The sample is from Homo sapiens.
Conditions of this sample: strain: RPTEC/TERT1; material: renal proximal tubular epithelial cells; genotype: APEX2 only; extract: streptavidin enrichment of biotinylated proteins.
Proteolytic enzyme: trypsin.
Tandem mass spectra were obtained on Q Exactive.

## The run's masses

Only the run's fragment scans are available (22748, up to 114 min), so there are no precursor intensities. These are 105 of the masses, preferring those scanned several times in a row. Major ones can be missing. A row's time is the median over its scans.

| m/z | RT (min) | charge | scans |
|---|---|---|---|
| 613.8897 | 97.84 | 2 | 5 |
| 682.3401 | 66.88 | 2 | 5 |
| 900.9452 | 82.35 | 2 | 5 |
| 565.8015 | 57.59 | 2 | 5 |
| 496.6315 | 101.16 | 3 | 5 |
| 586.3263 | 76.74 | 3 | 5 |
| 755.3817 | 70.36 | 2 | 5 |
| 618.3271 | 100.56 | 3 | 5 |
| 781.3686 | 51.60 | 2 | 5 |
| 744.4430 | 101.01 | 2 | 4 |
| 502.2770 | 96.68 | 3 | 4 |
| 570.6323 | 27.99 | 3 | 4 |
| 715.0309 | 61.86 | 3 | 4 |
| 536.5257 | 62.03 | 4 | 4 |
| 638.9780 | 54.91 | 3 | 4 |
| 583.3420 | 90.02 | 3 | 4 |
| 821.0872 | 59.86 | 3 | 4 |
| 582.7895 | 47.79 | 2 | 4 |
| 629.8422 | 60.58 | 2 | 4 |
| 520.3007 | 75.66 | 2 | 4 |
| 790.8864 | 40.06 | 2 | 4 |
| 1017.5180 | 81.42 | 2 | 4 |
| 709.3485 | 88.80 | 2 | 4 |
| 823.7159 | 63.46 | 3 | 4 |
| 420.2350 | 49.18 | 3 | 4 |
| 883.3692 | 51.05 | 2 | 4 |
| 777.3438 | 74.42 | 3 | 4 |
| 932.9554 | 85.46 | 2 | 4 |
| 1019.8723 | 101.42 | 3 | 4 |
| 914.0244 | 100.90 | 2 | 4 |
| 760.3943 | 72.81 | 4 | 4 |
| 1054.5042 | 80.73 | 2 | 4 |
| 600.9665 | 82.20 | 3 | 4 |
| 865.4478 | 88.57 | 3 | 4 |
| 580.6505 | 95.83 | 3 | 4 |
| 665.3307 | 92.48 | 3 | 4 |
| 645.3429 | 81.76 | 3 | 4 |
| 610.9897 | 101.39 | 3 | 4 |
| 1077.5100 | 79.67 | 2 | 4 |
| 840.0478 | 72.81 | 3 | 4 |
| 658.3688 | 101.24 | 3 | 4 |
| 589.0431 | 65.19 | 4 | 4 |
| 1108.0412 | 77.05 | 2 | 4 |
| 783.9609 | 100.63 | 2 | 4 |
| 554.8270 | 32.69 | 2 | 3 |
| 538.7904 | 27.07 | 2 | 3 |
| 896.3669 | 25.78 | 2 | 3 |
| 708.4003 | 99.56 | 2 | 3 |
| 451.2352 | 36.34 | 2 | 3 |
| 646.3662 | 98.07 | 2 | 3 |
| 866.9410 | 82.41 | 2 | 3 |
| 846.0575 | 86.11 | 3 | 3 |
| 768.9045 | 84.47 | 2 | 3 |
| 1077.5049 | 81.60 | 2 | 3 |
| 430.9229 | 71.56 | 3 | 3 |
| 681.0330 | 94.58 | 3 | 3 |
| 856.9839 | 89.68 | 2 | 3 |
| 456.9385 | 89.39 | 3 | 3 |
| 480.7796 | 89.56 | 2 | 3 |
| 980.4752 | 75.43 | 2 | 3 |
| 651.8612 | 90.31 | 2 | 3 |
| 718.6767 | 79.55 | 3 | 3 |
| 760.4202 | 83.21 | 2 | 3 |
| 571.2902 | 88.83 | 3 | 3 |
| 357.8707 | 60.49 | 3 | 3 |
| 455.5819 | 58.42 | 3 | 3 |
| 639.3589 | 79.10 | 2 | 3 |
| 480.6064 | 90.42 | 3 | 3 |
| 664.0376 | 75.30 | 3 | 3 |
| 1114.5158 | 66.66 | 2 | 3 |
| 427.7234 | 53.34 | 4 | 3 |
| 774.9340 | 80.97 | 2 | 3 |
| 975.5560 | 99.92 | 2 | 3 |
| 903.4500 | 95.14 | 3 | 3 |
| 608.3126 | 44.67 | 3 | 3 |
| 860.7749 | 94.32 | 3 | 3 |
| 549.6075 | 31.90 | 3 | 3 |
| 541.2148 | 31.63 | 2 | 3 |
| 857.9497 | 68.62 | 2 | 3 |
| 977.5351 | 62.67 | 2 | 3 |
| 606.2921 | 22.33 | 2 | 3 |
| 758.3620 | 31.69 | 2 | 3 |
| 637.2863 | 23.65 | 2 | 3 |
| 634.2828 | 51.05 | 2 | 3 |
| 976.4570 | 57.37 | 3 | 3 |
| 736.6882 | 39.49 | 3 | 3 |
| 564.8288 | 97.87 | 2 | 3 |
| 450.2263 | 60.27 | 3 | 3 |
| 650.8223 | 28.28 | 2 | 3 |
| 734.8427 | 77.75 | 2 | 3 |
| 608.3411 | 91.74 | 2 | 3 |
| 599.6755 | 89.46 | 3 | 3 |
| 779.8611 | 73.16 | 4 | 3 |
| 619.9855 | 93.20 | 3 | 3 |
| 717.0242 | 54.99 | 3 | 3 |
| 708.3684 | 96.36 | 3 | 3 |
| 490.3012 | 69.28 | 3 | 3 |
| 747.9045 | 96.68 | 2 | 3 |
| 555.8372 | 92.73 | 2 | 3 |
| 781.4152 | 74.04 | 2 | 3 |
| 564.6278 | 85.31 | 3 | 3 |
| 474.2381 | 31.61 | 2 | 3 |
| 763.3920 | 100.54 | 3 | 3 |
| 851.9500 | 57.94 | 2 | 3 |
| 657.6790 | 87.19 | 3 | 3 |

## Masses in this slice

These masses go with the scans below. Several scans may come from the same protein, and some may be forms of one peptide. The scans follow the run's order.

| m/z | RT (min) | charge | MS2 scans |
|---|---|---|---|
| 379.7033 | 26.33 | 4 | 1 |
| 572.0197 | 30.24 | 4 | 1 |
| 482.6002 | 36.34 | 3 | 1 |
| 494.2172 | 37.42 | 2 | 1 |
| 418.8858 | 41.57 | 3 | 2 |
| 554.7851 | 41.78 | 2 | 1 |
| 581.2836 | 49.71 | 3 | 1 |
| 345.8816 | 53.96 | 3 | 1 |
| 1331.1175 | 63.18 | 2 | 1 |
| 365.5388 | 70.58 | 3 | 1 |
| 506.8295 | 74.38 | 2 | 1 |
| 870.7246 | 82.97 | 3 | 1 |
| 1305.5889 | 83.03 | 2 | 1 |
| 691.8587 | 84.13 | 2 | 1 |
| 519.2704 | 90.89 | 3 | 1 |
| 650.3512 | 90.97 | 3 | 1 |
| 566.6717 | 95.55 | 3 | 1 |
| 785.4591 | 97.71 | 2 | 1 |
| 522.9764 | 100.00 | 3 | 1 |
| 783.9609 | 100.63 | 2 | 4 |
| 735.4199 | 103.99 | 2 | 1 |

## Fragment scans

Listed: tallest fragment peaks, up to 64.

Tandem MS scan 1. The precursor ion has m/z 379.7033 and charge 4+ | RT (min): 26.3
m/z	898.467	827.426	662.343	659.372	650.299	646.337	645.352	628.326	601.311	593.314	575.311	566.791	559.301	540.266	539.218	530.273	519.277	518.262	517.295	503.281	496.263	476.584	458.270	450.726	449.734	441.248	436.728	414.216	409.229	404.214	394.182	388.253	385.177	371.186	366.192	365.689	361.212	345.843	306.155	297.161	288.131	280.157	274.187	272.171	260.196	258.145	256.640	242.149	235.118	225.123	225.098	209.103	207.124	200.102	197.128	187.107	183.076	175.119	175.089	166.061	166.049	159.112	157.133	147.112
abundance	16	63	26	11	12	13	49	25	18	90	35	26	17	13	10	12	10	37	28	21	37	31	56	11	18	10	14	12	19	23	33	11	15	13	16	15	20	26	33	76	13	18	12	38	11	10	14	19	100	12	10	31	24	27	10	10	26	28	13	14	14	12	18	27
Proposed sequence: AQLAPHAPHPSHPR (prob. 0.99)
Protein: Stromal interaction molecule 2 (STIM2, Q9P246)
Explained peaks:
mz,ion
175.119,y1+
272.171,y2+
409.229,y3+
496.263,y4+
593.314,y5+
297.161,y5++
365.689,y6++
827.426,y7+
414.216,y7++
898.467,y8+
449.734,y8++
518.262,y9++
345.843,y9+++
566.791,y10++
200.102,b2+
183.076,b2-NH3+
601.311,b6-NH3+
662.343,b13-H2O++
207.124,PH-CO internal
209.103,HA internal
225.098,SH internal
235.118,PH internal
242.149,QL internal
306.155,APH internal
540.266,PHAPH internal

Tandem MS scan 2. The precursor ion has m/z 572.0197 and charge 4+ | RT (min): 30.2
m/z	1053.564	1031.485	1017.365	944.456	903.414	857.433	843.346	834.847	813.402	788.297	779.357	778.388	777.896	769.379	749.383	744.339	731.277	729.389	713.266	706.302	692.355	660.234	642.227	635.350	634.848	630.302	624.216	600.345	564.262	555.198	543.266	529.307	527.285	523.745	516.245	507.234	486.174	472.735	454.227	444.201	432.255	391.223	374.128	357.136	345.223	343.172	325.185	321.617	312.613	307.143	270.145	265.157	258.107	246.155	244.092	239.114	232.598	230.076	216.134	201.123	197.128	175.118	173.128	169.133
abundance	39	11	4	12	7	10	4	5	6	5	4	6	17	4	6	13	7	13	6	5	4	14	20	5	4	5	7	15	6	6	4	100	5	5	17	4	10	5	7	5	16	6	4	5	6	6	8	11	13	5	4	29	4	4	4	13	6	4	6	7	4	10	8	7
Proposed sequence: HTSC[+57.0215]SSAGNDSKPVQEAPSVAR (prob. 0.99)
Protein: Stromal interaction molecule 2 (STIM2, Q9P246)
Explained peaks:
mz,ion
175.118,y1+
246.155,y2+
345.223,y3+
432.255,y4+
529.307,y5+
265.157,y5++
600.345,y6+
729.389,y7+
1053.564,y10+
527.285,y10++
634.848,y12++
692.355,y13++
749.383,y14++
777.896,y15++
239.114,b2+
486.174,b4+
660.234,b6+
731.277,b7+
788.297,b8+
1017.365,b10+
769.379,y15-NH3++
555.198,b5-H2O+
642.227,b6-H2O+
321.617,b6-H2O++
713.266,b7-H2O+
357.136,b7-H2O++
706.302,b14-NH3++
834.847,b16-NH3++
169.133,PV-CO internal
197.128,PV internal
216.134,SK internal
230.076,ND internal
258.107,QE internal
325.185,PVQ internal
374.128,GNDS internal
454.227,PVQE internal
635.350,y12++ 13C

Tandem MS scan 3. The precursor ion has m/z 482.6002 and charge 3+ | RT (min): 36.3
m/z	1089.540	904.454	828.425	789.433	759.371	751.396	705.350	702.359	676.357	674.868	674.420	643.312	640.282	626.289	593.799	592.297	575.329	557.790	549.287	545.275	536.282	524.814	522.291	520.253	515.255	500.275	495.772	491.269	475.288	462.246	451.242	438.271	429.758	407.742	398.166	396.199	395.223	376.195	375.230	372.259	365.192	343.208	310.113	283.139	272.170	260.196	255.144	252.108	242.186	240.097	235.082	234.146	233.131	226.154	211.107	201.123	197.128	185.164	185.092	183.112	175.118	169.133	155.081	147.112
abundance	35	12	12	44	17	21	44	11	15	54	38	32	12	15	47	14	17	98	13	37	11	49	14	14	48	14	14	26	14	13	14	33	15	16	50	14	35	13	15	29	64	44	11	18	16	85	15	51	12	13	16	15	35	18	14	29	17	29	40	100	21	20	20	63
Proposed sequence: PGQDIRPIGHDIK (prob. 0.90)
Explained peaks:
mz,ion
147.112,y1+
260.196,y2+
524.814,y9++
674.868,y12++
155.081,b2+
283.139,b3+
398.166,b4+
536.282,b10++
593.799,b11++
242.186,y2-H2O+
255.144,a3+
310.113,GHD internal
520.253,PIGHD internal

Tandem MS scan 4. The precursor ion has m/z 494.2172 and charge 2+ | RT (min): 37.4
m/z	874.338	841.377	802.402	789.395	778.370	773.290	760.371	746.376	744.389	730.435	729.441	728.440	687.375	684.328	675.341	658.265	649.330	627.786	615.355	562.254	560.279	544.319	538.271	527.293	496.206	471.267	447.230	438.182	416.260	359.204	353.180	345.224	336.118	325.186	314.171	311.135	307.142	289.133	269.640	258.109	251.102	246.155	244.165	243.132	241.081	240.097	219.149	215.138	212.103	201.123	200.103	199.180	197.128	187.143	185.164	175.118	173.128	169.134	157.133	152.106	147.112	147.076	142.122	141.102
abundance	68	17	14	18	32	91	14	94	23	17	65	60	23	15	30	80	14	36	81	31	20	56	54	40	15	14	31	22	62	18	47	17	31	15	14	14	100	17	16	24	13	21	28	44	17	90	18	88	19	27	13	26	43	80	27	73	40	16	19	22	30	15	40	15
Proposed sequence: LTDYGMC[+57.0215]K (prob. 0.98)
Protein: Protein kinase C iota type (PRKCI, P41743) (or a close relative)
Explained peaks:
mz,ion
147.112,y1+
307.142,y2+
438.182,y3+
658.265,y5+
773.290,y6+
874.338,y7+
215.138,b2+
289.133,y2-H2O+
197.128,b2-H2O+
187.143,a2+
336.118,DYG internal

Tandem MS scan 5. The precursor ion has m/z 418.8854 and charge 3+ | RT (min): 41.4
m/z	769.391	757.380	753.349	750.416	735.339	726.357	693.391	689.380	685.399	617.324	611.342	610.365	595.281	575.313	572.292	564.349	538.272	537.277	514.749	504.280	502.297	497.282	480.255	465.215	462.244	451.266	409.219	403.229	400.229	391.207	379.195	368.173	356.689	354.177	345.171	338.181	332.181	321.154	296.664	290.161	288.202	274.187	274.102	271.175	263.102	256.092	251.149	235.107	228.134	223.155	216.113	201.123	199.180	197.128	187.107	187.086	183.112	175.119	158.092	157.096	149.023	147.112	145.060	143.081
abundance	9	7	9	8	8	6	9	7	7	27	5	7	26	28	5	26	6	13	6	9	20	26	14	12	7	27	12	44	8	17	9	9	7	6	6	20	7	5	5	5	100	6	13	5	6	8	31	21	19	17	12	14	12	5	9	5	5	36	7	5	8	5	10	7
Proposed sequence: HLGTAGTDVDLR (prob. 0.99)
Protein: FH1/FH2 domain-containing protein 1 (FHOD1, Q9Y613)
Explained peaks:
mz,ion
175.119,y1+
288.202,y2+
403.229,y3+
502.297,y4+
617.324,y5+
251.149,b2+
409.219,b4+
480.255,b5+
537.277,b6+
753.349,b8+
158.092,y1-NH3+
271.175,y2-NH3+
757.380,y7-H2O+
379.195,y7-H2O++
290.161,b3-H2O+
391.207,b4-H2O+
462.244,b5-H2O+
735.339,b8-H2O+
368.173,b8-H2O++
223.155,a2+
256.092,GTD-H2O internal
274.102,GTD internal

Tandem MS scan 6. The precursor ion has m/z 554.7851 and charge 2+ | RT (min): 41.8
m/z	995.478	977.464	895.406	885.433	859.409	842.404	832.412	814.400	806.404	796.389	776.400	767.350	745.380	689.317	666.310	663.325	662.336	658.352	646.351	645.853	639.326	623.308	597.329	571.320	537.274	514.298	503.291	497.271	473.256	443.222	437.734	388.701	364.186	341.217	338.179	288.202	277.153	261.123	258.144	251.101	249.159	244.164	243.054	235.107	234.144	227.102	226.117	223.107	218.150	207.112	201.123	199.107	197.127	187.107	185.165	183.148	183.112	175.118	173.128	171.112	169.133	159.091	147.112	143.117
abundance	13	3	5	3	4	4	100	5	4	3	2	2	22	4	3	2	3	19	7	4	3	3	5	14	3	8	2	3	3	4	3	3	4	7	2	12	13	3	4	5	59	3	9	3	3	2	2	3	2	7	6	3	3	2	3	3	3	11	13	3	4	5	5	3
Proposed sequence: LYSSSGPELR (prob. 0.99)
Protein: FH1/FH2 domain-containing protein 1 (FHOD1, Q9Y613)
Explained peaks:
mz,ion
175.118,y1+
288.202,y2+
514.298,y4+
571.320,y5+
658.352,y6+
745.380,y7+
832.412,y8+
995.478,y9+
277.153,b2+
364.186,b3+
497.271,y4-NH3+
814.400,y8-H2O+
977.464,y9-H2O+
249.159,a2+
199.107,PE-CO internal
223.107,YS-CO internal
227.102,PE internal
251.101,YS internal

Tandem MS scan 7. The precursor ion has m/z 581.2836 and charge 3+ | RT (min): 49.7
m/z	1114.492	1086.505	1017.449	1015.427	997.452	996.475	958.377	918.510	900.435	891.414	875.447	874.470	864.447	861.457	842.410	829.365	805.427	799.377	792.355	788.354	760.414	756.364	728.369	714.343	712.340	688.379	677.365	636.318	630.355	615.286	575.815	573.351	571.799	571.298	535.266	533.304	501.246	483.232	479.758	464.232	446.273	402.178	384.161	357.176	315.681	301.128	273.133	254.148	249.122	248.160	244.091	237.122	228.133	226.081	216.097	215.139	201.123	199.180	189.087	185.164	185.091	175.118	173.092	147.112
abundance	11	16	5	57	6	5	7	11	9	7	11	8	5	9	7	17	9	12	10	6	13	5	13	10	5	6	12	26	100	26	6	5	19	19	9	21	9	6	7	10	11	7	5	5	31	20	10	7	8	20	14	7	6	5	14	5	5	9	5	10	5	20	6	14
Proposed sequence: HYTVNLNTYTATDTK (prob. 0.99)
Protein: Protein mono-ADP-ribosyltransferase PARP14 (PARP14, Q460N5)
Explained peaks:
mz,ion
147.112,y1+
248.160,y2+
464.232,y4+
535.266,y5+
636.318,y6+
799.377,y7+
900.435,y8+
301.128,b2+
402.178,b3+
501.246,b4+
615.286,b5+
728.369,b6+
842.410,b7+
173.092,y3-H2O++
997.452,y9-NH3+
384.161,b3-H2O+
483.232,b4-H2O+
273.133,a2+

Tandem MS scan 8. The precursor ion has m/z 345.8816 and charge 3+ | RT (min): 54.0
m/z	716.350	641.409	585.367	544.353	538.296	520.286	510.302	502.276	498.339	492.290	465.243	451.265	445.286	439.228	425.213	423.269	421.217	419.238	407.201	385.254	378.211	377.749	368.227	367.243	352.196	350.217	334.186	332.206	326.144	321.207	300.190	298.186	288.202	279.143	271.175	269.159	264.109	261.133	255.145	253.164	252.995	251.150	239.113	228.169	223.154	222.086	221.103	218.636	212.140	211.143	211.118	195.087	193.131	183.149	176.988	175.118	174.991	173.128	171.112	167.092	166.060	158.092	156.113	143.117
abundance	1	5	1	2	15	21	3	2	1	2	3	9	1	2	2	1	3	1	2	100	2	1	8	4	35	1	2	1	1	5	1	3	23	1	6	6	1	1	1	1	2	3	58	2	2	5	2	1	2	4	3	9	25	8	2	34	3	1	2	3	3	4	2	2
Proposed sequence: THIVSIPLR (prob. 0.99)
Protein: Actin filament-associated protein 1 (AFAP1, Q8N556)
Explained peaks:
mz,ion
175.118,y1+
288.202,y2+
385.254,y3+
193.131,y3++
498.339,y4+
585.367,y5+
239.113,b2+
352.196,b3+
451.265,b4+
538.296,b5+
158.092,y1-NH3+
271.175,y2-NH3+
367.243,y3-H2O+
368.227,y3-NH3+
221.103,b2-H2O+
334.186,b3-H2O+
520.286,b5-H2O+
211.118,a2+
423.269,a4+
510.302,a5+
183.149,IP-CO internal
211.143,IP internal
223.154,HI-CO internal
251.150,HI internal
300.190,IVS internal
350.217,HIV internal

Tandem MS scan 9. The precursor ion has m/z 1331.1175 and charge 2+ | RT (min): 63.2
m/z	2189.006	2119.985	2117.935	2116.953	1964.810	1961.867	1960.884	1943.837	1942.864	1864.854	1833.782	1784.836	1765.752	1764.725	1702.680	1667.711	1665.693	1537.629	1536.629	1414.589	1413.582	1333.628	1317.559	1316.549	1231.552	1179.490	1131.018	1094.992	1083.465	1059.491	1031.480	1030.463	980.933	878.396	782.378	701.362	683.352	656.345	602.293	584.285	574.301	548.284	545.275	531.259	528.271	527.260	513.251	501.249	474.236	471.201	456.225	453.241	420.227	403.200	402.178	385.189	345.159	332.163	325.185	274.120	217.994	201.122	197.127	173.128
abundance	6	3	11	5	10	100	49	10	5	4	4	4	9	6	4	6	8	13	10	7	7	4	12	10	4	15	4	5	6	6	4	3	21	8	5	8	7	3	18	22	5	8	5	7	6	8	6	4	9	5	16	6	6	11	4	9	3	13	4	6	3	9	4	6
Proposed sequence: SIMAAAGVPVVEGYHGEDQSDQC[+57.0215]LK (prob. 0.99)
Protein: Methylcrotonoyl-CoA carboxylase subunit alpha, mitochondrial (MCCC1, Q96RQ3)
Explained peaks:
mz,ion
420.227,y3+
548.284,y4+
878.396,y7+
1179.490,y10+
1316.549,y11+
1536.629,y13+
1665.693,y14+
1764.725,y15+
980.933,y17++
1030.463,y18++
2116.953,y19+
201.122,b2+
332.163,b3+
403.200,b4+
474.236,b5+
545.275,b6+
602.293,b7+
701.362,b8+
531.259,y4-NH3+
1942.864,y17-H2O+
1943.837,y17-NH3+
385.189,b4-H2O+
456.225,b5-H2O+
527.260,b6-H2O+
584.285,b7-H2O+
683.352,b8-H2O+
173.128,a2+
574.301,a7+
197.127,VP internal
274.120,C[+57.0215]L internal
325.185,AGVP internal
345.159,MAAA internal
402.178,QC[+57.0215]L internal
1317.559,y11+ 13C
1537.629,y13+ 13C

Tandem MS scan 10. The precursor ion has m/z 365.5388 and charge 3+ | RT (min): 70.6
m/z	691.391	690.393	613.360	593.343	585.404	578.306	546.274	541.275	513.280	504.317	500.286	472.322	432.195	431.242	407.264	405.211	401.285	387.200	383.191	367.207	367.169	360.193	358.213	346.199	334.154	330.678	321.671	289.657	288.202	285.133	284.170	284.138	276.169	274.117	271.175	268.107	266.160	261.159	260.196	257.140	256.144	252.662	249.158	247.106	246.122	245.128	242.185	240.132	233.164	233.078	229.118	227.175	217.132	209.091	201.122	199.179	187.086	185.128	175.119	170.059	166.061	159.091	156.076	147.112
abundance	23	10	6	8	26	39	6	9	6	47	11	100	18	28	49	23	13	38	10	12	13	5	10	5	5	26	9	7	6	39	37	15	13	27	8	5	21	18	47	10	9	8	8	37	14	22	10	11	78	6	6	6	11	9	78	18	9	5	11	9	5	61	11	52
Proposed sequence: FKEPWFLK (prob. 0.99)
Protein: Zinc finger protein 217 (ZNF217, O75362) (or a close relative)
Explained peaks:
mz,ion
147.112,y1+
260.196,y2+
407.264,y3+
593.343,y4+
690.393,y5+
276.169,b2+
405.211,b3+
242.185,y2-H2O+
387.200,b3-H2O+
541.275,KEPW internal
159.091,imm W

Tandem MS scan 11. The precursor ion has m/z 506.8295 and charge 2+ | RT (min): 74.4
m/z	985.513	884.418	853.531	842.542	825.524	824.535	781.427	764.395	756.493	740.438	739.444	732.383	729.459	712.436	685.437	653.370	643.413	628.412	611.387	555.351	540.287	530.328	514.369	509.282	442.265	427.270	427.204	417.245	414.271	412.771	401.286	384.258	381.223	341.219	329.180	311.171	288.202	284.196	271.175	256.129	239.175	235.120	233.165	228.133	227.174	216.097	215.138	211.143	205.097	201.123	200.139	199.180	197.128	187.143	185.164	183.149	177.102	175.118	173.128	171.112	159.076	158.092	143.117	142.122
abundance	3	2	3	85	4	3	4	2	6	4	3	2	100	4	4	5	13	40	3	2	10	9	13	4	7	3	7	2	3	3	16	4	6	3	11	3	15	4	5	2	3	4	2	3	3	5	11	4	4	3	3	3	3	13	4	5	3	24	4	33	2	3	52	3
Proposed sequence: AVITNILLR (prob. 0.99)
Protein: Actin filament-associated protein 1 (AFAP1, Q8N556)
Explained peaks:
mz,ion
175.118,y1+
288.202,y2+
401.286,y3+
514.369,y4+
628.412,y5+
729.459,y6+
842.542,y7+
171.112,b2+
284.196,b3+
158.092,y1-NH3+
271.175,y2-NH3+
384.258,y3-NH3+
611.387,y5-NH3+
712.436,y6-NH3+
824.535,y7-H2O+
825.524,y7-NH3+
412.771,y7-H2O++
143.117,a2+
187.143,IT-CO internal
197.128,IT-H2O internal
199.180,IL-CO internal
200.139,NI-CO internal
215.138,IT internal
216.097,TN internal
227.174,IL internal
228.133,NI internal
311.171,ITN-H2O internal
329.180,ITN internal
341.219,NIL internal
442.265,ITNI internal

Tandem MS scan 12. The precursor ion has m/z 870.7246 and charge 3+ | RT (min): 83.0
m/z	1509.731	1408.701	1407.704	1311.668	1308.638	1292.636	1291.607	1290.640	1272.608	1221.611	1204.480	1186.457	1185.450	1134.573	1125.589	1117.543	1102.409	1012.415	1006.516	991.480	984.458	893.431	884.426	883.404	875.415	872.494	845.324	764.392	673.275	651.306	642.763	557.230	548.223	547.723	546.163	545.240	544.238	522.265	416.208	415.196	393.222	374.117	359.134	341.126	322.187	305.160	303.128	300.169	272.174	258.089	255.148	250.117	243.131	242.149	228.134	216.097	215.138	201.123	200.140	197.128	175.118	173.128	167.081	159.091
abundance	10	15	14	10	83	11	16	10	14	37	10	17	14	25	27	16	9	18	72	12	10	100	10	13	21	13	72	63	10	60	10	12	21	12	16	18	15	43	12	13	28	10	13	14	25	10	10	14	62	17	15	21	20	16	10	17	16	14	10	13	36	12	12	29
Proposed sequence: WIDEEGDPC[+57.0215]TVSSQLELEEAFR (prob. 0.99)
Protein: Protein kinase C iota type (PRKCI, P41743)
Explained peaks:
mz,ion
175.118,y1+
322.187,y2+
393.222,y3+
522.265,y4+
651.306,y5+
764.392,y6+
893.431,y7+
1006.516,y8+
1134.573,y9+
1221.611,y10+
1308.638,y11+
1407.704,y12+
300.169,b2+
415.196,b3+
544.238,b4+
673.275,b5+
845.324,b7+
1102.409,b9+
305.160,y2-NH3+
875.415,y7-H2O+
1117.543,y9-NH3+
1291.607,y11-NH3+
1185.450,b10-H2O+
272.174,a2+
173.128,TV-CO internal
201.123,TV internal
215.138,LE-CO internal
216.097,SQ internal
242.149,QL internal
243.131,LE internal
258.089,PC[+57.0215] internal
303.128,SSQ internal
341.126,PC[+57.0215]T-H2O internal
359.134,PC[+57.0215]T internal
374.117,DEE internal
545.240,PC[+57.0215]TVS internal
159.091,imm W
1186.457,b10-H2O+ 13C
1408.701,y12+ 13C

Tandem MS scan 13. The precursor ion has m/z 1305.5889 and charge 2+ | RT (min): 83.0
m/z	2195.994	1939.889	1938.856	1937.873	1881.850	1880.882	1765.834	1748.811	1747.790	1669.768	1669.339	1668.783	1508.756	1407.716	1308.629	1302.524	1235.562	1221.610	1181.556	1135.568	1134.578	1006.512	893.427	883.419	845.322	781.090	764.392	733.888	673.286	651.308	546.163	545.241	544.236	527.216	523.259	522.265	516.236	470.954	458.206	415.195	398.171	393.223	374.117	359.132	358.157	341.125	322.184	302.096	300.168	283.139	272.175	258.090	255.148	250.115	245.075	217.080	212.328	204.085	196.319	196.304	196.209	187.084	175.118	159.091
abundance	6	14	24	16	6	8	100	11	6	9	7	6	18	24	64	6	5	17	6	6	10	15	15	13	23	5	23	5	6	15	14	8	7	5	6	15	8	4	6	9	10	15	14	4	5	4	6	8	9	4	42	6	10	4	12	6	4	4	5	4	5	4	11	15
Same neutral mass as scan 12, in a different charge state and at about the same time. Recurring here: scan 12's y5+, y6+, y7+, y8+, y9+, y10+, y11+ and y12+.
Proposed sequence: WIDEEGDPC[+57.0215]TVSSQLELEEAFR (prob. 0.99)
Protein: Protein kinase C iota type (PRKCI, P41743)
Explained peaks:
mz,ion
175.118,y1+
322.184,y2+
393.223,y3+
522.265,y4+
651.308,y5+
764.392,y6+
893.427,y7+
1006.512,y8+
1134.578,y9+
1221.610,y10+
1308.629,y11+
1407.716,y12+
1508.756,y13+
1668.783,y14+
1765.834,y15+
883.419,y15++
1880.882,y16+
1937.873,y17+
2195.994,y19+
300.168,b2+
415.195,b3+
544.236,b4+
673.286,b5+
845.322,b7+
1302.524,b11+
1747.790,y15-H2O+
1748.811,y15-NH3+
272.175,a2+
217.080,DE-CO internal
245.075,DE internal
258.090,PC[+57.0215] internal
302.096,EGD internal
358.157,IDE internal
374.117,DEE internal
458.206,PC[+57.0215]TV internal
159.091,imm W

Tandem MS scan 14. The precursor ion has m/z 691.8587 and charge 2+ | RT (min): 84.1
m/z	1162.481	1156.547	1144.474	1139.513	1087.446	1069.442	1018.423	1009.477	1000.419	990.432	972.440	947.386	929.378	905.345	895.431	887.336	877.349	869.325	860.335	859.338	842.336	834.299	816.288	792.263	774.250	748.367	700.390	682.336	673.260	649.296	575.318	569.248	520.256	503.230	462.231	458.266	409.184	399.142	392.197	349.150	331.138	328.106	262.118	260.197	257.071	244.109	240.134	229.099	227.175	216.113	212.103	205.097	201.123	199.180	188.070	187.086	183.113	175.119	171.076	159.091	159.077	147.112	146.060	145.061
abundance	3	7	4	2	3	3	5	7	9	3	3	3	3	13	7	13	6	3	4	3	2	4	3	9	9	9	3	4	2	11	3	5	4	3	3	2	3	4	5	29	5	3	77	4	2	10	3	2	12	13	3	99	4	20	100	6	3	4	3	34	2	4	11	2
Proposed sequence: LLFNFVEQNMK (prob. 0.90)
Protein: Protein mono-ADP-ribosyltransferase PARP14 (PARP14, Q460N5)
Explained peaks:
mz,ion
147.112,y1+
392.197,y3+
520.256,y4+
649.296,y5+
748.367,y6+
895.431,y7+
1009.477,y8+
1156.547,y9+
227.175,b2+
503.230,y4-NH3+
1139.513,y9-NH3+
199.180,a2+

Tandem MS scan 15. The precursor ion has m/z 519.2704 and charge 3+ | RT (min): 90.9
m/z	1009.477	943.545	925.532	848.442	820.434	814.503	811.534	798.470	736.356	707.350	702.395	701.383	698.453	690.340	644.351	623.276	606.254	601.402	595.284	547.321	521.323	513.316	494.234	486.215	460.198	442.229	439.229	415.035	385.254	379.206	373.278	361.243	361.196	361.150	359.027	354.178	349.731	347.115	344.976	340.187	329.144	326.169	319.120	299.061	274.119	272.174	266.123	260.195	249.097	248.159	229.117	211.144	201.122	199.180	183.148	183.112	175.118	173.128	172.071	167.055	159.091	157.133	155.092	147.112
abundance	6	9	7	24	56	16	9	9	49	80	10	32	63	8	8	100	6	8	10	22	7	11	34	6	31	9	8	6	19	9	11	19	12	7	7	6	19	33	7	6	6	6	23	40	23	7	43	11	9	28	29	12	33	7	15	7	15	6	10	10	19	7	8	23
Proposed sequence: HQLDEIIC[+57.0215]WLTK (prob. 0.99)
Protein: Utrophin (UTRN, P46939)
Explained peaks:
mz,ion
147.112,y1+
248.159,y2+
361.243,y3+
547.321,y4+
707.350,y5+
354.178,y5++
820.434,y6+
266.123,b2+
379.206,b3+
494.234,b4+
623.276,b5+
736.356,b6+
1009.477,b8+
249.097,b2-NH3+
361.196,b3-H2O+
606.254,b5-NH3+
595.284,a5+
201.122,LD-CO internal
229.117,LD internal
274.119,IC[+57.0215] internal
319.120,C[+57.0215]W-CO internal
347.115,C[+57.0215]W internal
460.198,IC[+57.0215]W internal
486.215,QLDE internal
159.091,imm W

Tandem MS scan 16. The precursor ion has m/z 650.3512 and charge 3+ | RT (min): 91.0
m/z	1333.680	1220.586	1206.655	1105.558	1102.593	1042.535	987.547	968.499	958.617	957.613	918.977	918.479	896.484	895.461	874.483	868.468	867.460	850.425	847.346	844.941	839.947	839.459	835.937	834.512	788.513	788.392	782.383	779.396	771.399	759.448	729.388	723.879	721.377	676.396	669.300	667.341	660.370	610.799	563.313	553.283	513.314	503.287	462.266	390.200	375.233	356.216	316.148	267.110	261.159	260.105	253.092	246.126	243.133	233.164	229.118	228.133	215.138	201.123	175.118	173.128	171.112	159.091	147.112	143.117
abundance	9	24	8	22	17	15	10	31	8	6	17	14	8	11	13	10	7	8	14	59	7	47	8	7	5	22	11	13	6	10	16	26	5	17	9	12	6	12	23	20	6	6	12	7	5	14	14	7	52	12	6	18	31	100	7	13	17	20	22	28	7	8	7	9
Proposed sequence: LFLELLDHEYLTSTVR (prob. 0.99)
Protein: Actin filament-associated protein 1 (AFAP1, Q8N556)
Explained peaks:
mz,ion
175.118,y1+
375.233,y3+
462.266,y4+
563.313,y5+
676.396,y6+
839.459,y7+
968.499,y8+
1105.558,y9+
553.283,y9++
1220.586,y10+
610.799,y10++
1333.680,y11+
667.341,y11++
723.879,y12++
788.392,y13++
844.941,y14++
918.479,y15++
261.159,b2+
503.287,b4+
779.396,y13-H2O++
835.937,y14-H2O++
233.164,a2+
173.128,TV-CO internal
201.123,TV internal
215.138,LT internal
229.118,LD internal
243.133,LE internal
253.092,DH internal
356.216,LEL internal
390.200,FLE internal
918.977,y15++ 13C

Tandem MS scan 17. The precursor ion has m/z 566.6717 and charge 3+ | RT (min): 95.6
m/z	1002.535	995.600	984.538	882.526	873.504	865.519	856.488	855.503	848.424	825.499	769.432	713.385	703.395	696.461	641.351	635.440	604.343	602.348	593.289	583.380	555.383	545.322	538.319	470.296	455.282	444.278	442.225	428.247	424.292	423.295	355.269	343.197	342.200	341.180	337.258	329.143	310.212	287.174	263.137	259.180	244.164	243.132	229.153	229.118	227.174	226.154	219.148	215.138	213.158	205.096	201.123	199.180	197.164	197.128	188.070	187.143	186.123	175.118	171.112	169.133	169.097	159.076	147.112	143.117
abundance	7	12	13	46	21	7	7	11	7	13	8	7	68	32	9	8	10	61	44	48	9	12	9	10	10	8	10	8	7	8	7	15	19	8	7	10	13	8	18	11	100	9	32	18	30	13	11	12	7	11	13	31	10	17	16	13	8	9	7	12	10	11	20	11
Proposed sequence: KLLDLLEGLTGTSLPK (prob. 0.99)
Protein: Utrophin (UTRN, P46939)
Explained peaks:
mz,ion
147.112,y1+
244.164,y2+
444.278,y4+
545.322,y5+
602.348,y6+
703.395,y7+
873.504,y9+
1002.535,y10+
355.269,b3+
470.296,b4+
583.380,b5+
696.461,b6+
825.499,b7+
882.526,b8+
995.600,b9+
226.154,y2-H2O+
343.197,y7-H2O++
428.247,y9-H2O++
984.538,y10-H2O+
337.258,b3-H2O+
169.133,b3-H2O++
555.383,a5+
143.117,GL-CO internal
159.076,TG internal
171.112,GL internal
187.143,LT-CO internal
197.128,LT-H2O internal
199.180,LL-CO internal
201.123,SL internal
215.138,LT internal
227.174,LL internal
229.118,LD internal
243.132,LE internal
342.200,LLD internal
455.282,LLDL internal

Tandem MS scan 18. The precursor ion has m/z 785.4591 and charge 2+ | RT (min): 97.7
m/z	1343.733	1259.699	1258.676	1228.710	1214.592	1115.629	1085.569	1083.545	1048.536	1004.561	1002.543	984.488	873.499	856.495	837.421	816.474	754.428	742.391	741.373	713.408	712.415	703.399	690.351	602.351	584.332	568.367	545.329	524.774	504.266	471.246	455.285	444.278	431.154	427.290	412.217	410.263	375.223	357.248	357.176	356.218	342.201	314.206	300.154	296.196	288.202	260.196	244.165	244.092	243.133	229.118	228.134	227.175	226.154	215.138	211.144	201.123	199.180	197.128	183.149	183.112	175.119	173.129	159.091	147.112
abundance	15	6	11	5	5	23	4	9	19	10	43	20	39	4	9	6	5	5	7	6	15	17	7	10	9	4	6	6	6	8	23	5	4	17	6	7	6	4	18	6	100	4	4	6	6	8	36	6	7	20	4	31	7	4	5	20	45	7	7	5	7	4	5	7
Compared with scan 17, this peptide measures about 128.09 Da lighter. Shared peaks include scan 17's y1+, y2+, y4+, y5+, y6+, y7+, y9+ and y10+. Moved by the same mass: scan 17's b3+ to 227.175 (b2+ here), b4+ to 342.201 (b3+ here), b5+ to 455.285 (b4+ here), b6+ to 568.367 (b5+ here), b8+ to 754.428 (b7+ here).
Proposed sequence: LLDLLEGLTGTSLPK (prob. 0.99)
Protein: Utrophin (UTRN, P46939)
Explained peaks:
mz,ion
147.112,y1+
244.165,y2+
357.248,y3+
444.278,y4+
545.329,y5+
602.351,y6+
703.399,y7+
816.474,y8+
873.499,y9+
1002.543,y10+
1115.629,y11+
1228.710,y12+
1343.733,y13+
227.175,b2+
342.201,b3+
455.285,b4+
568.367,b5+
754.428,b7+
226.154,y2-H2O+
584.332,y6-H2O+
199.180,a2+
314.206,a3+
427.290,a4+
173.129,SL-CO internal
183.112,SL-H2O internal
183.149,LP-CO internal
197.128,LT-H2O internal
201.123,SL internal
211.144,LP internal
215.138,LT internal
229.118,LD internal
243.133,LE internal
300.154,LEG internal
356.218,LLE internal
471.246,DLLE internal

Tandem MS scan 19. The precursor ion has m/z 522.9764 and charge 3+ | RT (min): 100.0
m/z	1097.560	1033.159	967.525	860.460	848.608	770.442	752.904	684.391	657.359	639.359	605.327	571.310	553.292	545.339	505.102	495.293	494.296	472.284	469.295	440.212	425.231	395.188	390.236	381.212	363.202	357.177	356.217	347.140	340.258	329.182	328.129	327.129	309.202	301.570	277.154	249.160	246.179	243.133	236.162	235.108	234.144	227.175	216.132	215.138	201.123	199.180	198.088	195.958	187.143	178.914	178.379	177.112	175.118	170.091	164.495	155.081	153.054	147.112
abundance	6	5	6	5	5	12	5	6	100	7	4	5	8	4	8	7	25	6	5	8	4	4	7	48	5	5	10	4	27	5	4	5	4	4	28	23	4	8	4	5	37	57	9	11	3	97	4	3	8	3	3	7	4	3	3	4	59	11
Proposed sequence: LIILENTIYLFSK (prob. 0.99)
Protein: Methylcrotonoyl-CoA carboxylase subunit alpha, mitochondrial (MCCC1, Q96RQ3)
Explained peaks:
mz,ion
147.112,y1+
234.144,y2+
381.212,y3+
494.296,y4+
657.359,y5+
329.182,y5++
770.442,y6+
227.175,b2+
340.258,b3+
216.132,y2-H2O+
363.202,y3-H2O+
967.525,y8-H2O+
605.327,y10-H2O++
199.180,a2+
187.143,TI-CO internal
215.138,TI internal
235.108,FS internal
243.133,LE internal
249.160,IY-CO internal
277.154,IY internal
356.217,ILE internal
357.177,LEN internal
390.236,IYL internal

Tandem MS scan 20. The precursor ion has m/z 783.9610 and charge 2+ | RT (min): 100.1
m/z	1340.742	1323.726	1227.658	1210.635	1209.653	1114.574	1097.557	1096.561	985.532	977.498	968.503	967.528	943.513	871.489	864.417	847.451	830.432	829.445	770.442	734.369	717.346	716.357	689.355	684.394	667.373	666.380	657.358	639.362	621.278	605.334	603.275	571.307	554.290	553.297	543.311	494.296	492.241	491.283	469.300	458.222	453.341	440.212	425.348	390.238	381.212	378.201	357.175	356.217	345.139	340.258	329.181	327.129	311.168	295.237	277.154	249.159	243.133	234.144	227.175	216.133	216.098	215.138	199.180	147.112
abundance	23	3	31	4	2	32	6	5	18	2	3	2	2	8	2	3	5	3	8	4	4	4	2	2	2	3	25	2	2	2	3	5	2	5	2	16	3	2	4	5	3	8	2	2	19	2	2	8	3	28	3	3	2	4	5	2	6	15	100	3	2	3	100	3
Same neutral mass as scan 19, at another charge and at about the same time. Recurring here: scan 19's b2+, b3+, y1+, y2+, y3+, y4+, y5+ and y6+.
Proposed sequence: LIILENTIYLFSK (prob. 0.99)
Protein: Methylcrotonoyl-CoA carboxylase subunit alpha, mitochondrial (MCCC1, Q96RQ3)
Explained peaks:
mz,ion
147.112,y1+
234.144,y2+
381.212,y3+
494.296,y4+
657.358,y5+
770.442,y6+
871.489,y7+
985.532,y8+
1114.574,y9+
1227.658,y10+
1340.742,y11+
227.175,b2+
340.258,b3+
453.341,b4+
216.133,y2-H2O+
967.528,y8-H2O+
968.503,y8-NH3+
1096.561,y9-H2O+
1097.557,y9-NH3+
1209.653,y10-H2O+
1210.635,y10-NH3+
1323.726,y11-NH3+
199.180,a2+
425.348,a4+
215.138,TI internal
216.098,NT internal
243.133,LE internal
249.159,IY-CO internal
277.154,IY internal
311.168,NTI-H2O internal
327.129,ENT-H2O internal
329.181,NTI internal
345.139,ENT internal
356.217,ILE internal
357.175,LEN internal
378.201,TIY internal
390.238,IYL internal
458.222,LENT internal
469.300,IILE internal
491.283,TIYL internal
492.241,NTIY internal

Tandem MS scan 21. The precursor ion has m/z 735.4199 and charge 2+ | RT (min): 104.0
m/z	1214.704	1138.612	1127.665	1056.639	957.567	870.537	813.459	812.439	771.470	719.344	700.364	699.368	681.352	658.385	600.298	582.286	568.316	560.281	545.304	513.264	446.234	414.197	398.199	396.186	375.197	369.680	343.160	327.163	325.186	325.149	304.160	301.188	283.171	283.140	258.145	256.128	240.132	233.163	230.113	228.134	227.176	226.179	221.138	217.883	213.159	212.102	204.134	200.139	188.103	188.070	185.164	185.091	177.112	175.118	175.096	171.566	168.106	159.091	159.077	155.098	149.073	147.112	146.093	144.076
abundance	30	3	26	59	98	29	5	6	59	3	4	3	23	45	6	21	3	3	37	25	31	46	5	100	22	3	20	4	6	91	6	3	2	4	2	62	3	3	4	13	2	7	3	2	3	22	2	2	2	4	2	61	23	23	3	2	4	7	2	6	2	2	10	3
Proposed sequence: [+42.0106]-AAASAVSVLLVAAER (prob. 0.99)
Protein: Methylcrotonoyl-CoA carboxylase subunit alpha, mitochondrial (MCCC1, Q96RQ3)
Explained peaks:
mz,ion
175.118,y1+
304.160,y2+
375.197,y3+
446.234,y4+
545.304,y5+
658.385,y6+
771.470,y7+
870.537,y8+
957.567,y9+
1056.639,y10+
1127.665,y11+
1214.704,y12+
185.091,b2+
256.128,b3+
343.160,b4+
414.197,b5+
513.264,b6+
600.298,b7+
699.368,b8+
325.149,b4-H2O+
396.186,b5-H2O+
582.286,b7-H2O+
681.352,b8-H2O+
228.134,a3+
159.077,AS internal
185.164,VL-CO internal
212.102,AAS-H2O internal
213.159,VL internal
227.176,LL internal
230.113,AAS internal
240.132,SAV-H2O internal
258.145,SAV internal

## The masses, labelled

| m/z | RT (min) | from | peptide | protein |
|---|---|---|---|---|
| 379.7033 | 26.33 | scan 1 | AQLAPHAPHPSHPR | STIM2 |
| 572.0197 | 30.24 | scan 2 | HTSC[+57.0215]SSAGNDSKPVQEAPSVAR | STIM2 |
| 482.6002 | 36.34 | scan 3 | PGQDIRPIGHDIK | - |
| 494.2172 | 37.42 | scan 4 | LTDYGMC[+57.0215]K | PRKCI (or a close relative) |
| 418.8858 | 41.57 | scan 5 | HLGTAGTDVDLR | FHOD1 |
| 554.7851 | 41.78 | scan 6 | LYSSSGPELR | FHOD1 |
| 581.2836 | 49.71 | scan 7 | HYTVNLNTYTATDTK | PARP14 |
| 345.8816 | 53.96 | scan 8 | THIVSIPLR | AFAP1 |
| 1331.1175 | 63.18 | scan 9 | SIMAAAGVPVVEGYHGEDQSDQC[+57.0215]LK | MCCC1 |
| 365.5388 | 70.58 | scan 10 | FKEPWFLK | ZNF217 (or a close relative) |
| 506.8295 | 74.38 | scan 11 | AVITNILLR | AFAP1 |
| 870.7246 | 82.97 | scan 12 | WIDEEGDPC[+57.0215]TVSSQLELEEAFR | PRKCI |
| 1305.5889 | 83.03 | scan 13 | WIDEEGDPC[+57.0215]TVSSQLELEEAFR | PRKCI |
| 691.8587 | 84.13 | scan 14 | LLFNFVEQNMK | PARP14 |
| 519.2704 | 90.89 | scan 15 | HQLDEIIC[+57.0215]WLTK | UTRN |
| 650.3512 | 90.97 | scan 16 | LFLELLDHEYLTSTVR | AFAP1 |
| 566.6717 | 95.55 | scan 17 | KLLDLLEGLTGTSLPK | UTRN |
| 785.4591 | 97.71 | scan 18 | LLDLLEGLTGTSLPK | UTRN |
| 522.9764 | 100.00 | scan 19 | LIILENTIYLFSK | MCCC1 |
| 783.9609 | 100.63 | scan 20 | LIILENTIYLFSK | MCCC1 |
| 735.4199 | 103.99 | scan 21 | [+42.0106]-AAASAVSVLLVAAER | MCCC1 |

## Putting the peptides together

- Scans 1 and 2: 2 peptides of Stromal interaction molecule 2 (STIM2, Q9P246). These scans cover residues 529-542 and 695-716 of its 746 residues.
- Scans 4, 12 and 13: 2 peptides of Protein kinase C iota type (PRKCI, P41743). These scans cover residues 70-91 and 394-401 of its 596 residues. 1 of the peptides could also come from a close relative.
- Scans 5 and 6: 2 peptides of FH1/FH2 domain-containing protein 1 (FHOD1, Q9Y613). These scans cover residues 127-136 and 313-324 of its 1164 residues.
- Scans 7 and 14: 2 peptides of Protein mono-ADP-ribosyltransferase PARP14 (PARP14, Q460N5). These scans cover residues 660-670 and 1575-1589 of its 1801 residues.
- Scans 8, 11 and 16: 3 peptides of Actin filament-associated protein 1 (AFAP1, Q8N556). These scans cover residues 10-25, 29-37 and 385-393 of its 730 residues.
- Scans 9, 19, 20 and 21: 3 peptides of Methylcrotonoyl-CoA carboxylase subunit alpha, mitochondrial (MCCC1, Q96RQ3). These scans cover residues 2-16, 168-192 and 611-623 of its 725 residues.
- Scans 15, 17 and 18: 3 peptides of Utrophin (UTRN, P46939). These scans cover residues 65-80 and 2091-2102 of its 3433 residues.